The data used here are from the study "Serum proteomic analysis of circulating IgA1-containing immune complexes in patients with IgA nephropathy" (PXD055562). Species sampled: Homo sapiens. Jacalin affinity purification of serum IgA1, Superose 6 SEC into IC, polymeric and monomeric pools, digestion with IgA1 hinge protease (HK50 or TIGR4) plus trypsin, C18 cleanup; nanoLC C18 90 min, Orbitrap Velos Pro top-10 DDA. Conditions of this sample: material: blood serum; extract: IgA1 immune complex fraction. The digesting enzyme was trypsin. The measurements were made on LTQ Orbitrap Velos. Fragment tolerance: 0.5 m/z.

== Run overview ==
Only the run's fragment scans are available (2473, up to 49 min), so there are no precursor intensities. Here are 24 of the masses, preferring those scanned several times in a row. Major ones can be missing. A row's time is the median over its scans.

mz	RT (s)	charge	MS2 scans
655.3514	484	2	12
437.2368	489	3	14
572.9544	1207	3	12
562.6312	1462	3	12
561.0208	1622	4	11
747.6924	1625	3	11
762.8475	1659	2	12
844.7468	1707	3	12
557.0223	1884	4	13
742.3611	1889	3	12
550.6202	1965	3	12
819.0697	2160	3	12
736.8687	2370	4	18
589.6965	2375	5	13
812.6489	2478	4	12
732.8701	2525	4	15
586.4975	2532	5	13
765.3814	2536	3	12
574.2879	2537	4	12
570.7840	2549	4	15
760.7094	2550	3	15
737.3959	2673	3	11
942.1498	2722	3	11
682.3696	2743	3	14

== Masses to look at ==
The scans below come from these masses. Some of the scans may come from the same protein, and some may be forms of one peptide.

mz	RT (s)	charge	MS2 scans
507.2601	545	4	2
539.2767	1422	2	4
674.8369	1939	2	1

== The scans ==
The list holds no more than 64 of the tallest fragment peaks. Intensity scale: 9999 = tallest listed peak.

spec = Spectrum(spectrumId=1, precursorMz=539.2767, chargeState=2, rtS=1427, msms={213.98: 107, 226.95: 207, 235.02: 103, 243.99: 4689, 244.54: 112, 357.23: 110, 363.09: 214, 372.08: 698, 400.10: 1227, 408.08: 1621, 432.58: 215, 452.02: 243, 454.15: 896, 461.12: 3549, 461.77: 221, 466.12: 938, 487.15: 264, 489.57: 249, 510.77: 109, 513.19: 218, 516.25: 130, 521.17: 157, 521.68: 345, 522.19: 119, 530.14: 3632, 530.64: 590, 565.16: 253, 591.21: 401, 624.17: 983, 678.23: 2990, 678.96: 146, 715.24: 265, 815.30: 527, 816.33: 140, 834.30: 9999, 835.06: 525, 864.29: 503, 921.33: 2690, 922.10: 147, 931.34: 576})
Hits:
#1 GVGWSHPLPQ (prob. 0.99)
Peak annotations: b(3) at 213.98 | y(2)-NH3 at 226.95 | y(2) at 243.99 | a(4) at 372.08 | b(4) at 400.10 | y(7)++ at 432.58 | y(4) at 454.15 | y(8)++ at 461.12 | b(9)++ at 466.12 | b(5) at 487.15 | parent-H2O++ at 530.14 | y(5) at 591.21 | b(6) at 624.17 | y(6) at 678.23 | b(8) at 834.30 | y(7) at 864.29 | y(8) at 921.33 | b(9) at 931.34

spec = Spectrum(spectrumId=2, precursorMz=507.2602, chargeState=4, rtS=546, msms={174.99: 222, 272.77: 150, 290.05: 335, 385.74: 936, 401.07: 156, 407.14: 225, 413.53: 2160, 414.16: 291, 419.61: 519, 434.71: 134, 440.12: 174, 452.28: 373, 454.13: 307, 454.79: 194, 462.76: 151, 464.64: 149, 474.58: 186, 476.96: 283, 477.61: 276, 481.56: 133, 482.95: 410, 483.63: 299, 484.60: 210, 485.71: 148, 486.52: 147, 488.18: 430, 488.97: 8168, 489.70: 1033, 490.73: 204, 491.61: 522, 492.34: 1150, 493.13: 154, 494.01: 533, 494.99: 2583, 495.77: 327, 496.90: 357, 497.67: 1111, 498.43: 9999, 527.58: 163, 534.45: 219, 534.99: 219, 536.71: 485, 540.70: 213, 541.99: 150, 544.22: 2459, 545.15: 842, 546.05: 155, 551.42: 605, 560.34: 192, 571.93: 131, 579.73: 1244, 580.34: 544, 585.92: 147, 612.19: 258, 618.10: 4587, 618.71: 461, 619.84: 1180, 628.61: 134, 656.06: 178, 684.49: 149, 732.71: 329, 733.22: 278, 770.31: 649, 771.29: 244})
Hits:
#1 IRHHPEHFSGRPREDR (prob. 0.99)
Peak annotations: y(1) at 174.99 | y(2) at 290.05 | b(6)++ at 385.74 | b(3) at 407.14 | y(12)-H2O+++ at 488.97 | y(12)+++ at 494.99 | b(4) at 544.22 | b(4) 13C at 545.15 | b(14)+++ at 579.73 | b(15)+++ at 618.10 | y(10)-H2O++ at 619.84 | b(6) at 770.31 | b(6) 13C at 771.29

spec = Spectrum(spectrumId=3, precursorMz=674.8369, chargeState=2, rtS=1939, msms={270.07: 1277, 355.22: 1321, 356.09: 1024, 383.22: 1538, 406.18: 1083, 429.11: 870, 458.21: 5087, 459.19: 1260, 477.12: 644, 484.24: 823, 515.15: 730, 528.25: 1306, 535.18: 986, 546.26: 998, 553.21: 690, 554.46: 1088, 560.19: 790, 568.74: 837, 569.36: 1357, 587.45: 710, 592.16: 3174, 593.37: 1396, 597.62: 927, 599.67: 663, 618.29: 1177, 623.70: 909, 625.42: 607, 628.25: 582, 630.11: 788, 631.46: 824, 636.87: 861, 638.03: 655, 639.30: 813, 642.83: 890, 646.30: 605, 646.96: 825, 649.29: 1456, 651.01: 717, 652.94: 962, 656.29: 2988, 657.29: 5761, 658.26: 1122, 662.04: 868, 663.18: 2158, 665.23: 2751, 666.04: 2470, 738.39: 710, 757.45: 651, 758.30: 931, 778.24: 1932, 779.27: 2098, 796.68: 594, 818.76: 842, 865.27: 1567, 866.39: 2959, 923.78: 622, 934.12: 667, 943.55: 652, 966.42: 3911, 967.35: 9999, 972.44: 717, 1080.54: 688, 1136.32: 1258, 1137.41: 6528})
Hits:
#1 LVGITSWGEGCAR (prob. 0.99)
Peak annotations: b(3) at 270.07 | a(4) at 355.22 | b(4) at 383.22 | y(4) at 406.18 | b(5) at 484.24 | y(5) at 535.18 | b(6)-H2O at 553.21 | y(11)++ at 568.74 | y(6) at 592.16 | y(12)++ at 618.29 | b(7) at 757.45 | y(7) at 778.24 | y(8) at 865.27 | b(9) at 943.55 | y(9) at 966.42 | a(10) at 972.44 | y(11) at 1136.32

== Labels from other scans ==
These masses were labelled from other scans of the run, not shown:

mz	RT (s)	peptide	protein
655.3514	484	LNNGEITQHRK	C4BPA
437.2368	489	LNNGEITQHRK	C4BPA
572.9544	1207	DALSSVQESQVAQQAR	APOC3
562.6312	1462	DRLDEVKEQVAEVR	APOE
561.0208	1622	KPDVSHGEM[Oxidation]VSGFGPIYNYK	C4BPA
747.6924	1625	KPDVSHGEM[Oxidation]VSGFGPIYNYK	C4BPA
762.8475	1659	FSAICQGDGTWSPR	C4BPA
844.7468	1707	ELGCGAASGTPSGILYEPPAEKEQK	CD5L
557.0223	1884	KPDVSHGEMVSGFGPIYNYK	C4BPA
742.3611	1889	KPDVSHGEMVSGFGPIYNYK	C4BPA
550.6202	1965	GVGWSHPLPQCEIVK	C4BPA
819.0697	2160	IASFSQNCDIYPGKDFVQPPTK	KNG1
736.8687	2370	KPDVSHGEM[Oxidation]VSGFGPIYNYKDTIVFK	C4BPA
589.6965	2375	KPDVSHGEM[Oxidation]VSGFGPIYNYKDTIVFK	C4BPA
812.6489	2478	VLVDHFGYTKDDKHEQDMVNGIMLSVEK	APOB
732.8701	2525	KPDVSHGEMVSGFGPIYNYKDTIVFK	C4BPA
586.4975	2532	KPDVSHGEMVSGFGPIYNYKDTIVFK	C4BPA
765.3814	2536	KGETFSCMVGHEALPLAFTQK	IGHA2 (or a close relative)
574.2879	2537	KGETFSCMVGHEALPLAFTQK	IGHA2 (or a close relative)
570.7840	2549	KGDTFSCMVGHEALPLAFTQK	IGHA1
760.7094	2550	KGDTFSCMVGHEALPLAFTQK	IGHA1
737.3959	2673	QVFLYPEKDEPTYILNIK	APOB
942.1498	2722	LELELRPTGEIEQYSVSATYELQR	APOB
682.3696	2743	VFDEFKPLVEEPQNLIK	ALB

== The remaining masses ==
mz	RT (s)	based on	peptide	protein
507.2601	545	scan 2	IRHHPEHFSGRPREDR	FN1
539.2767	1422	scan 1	GVGWSHPLPQ	C4BPA
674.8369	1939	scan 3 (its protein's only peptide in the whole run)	LVGITSWGEGCAR	KLKB1 (rests on one peptide)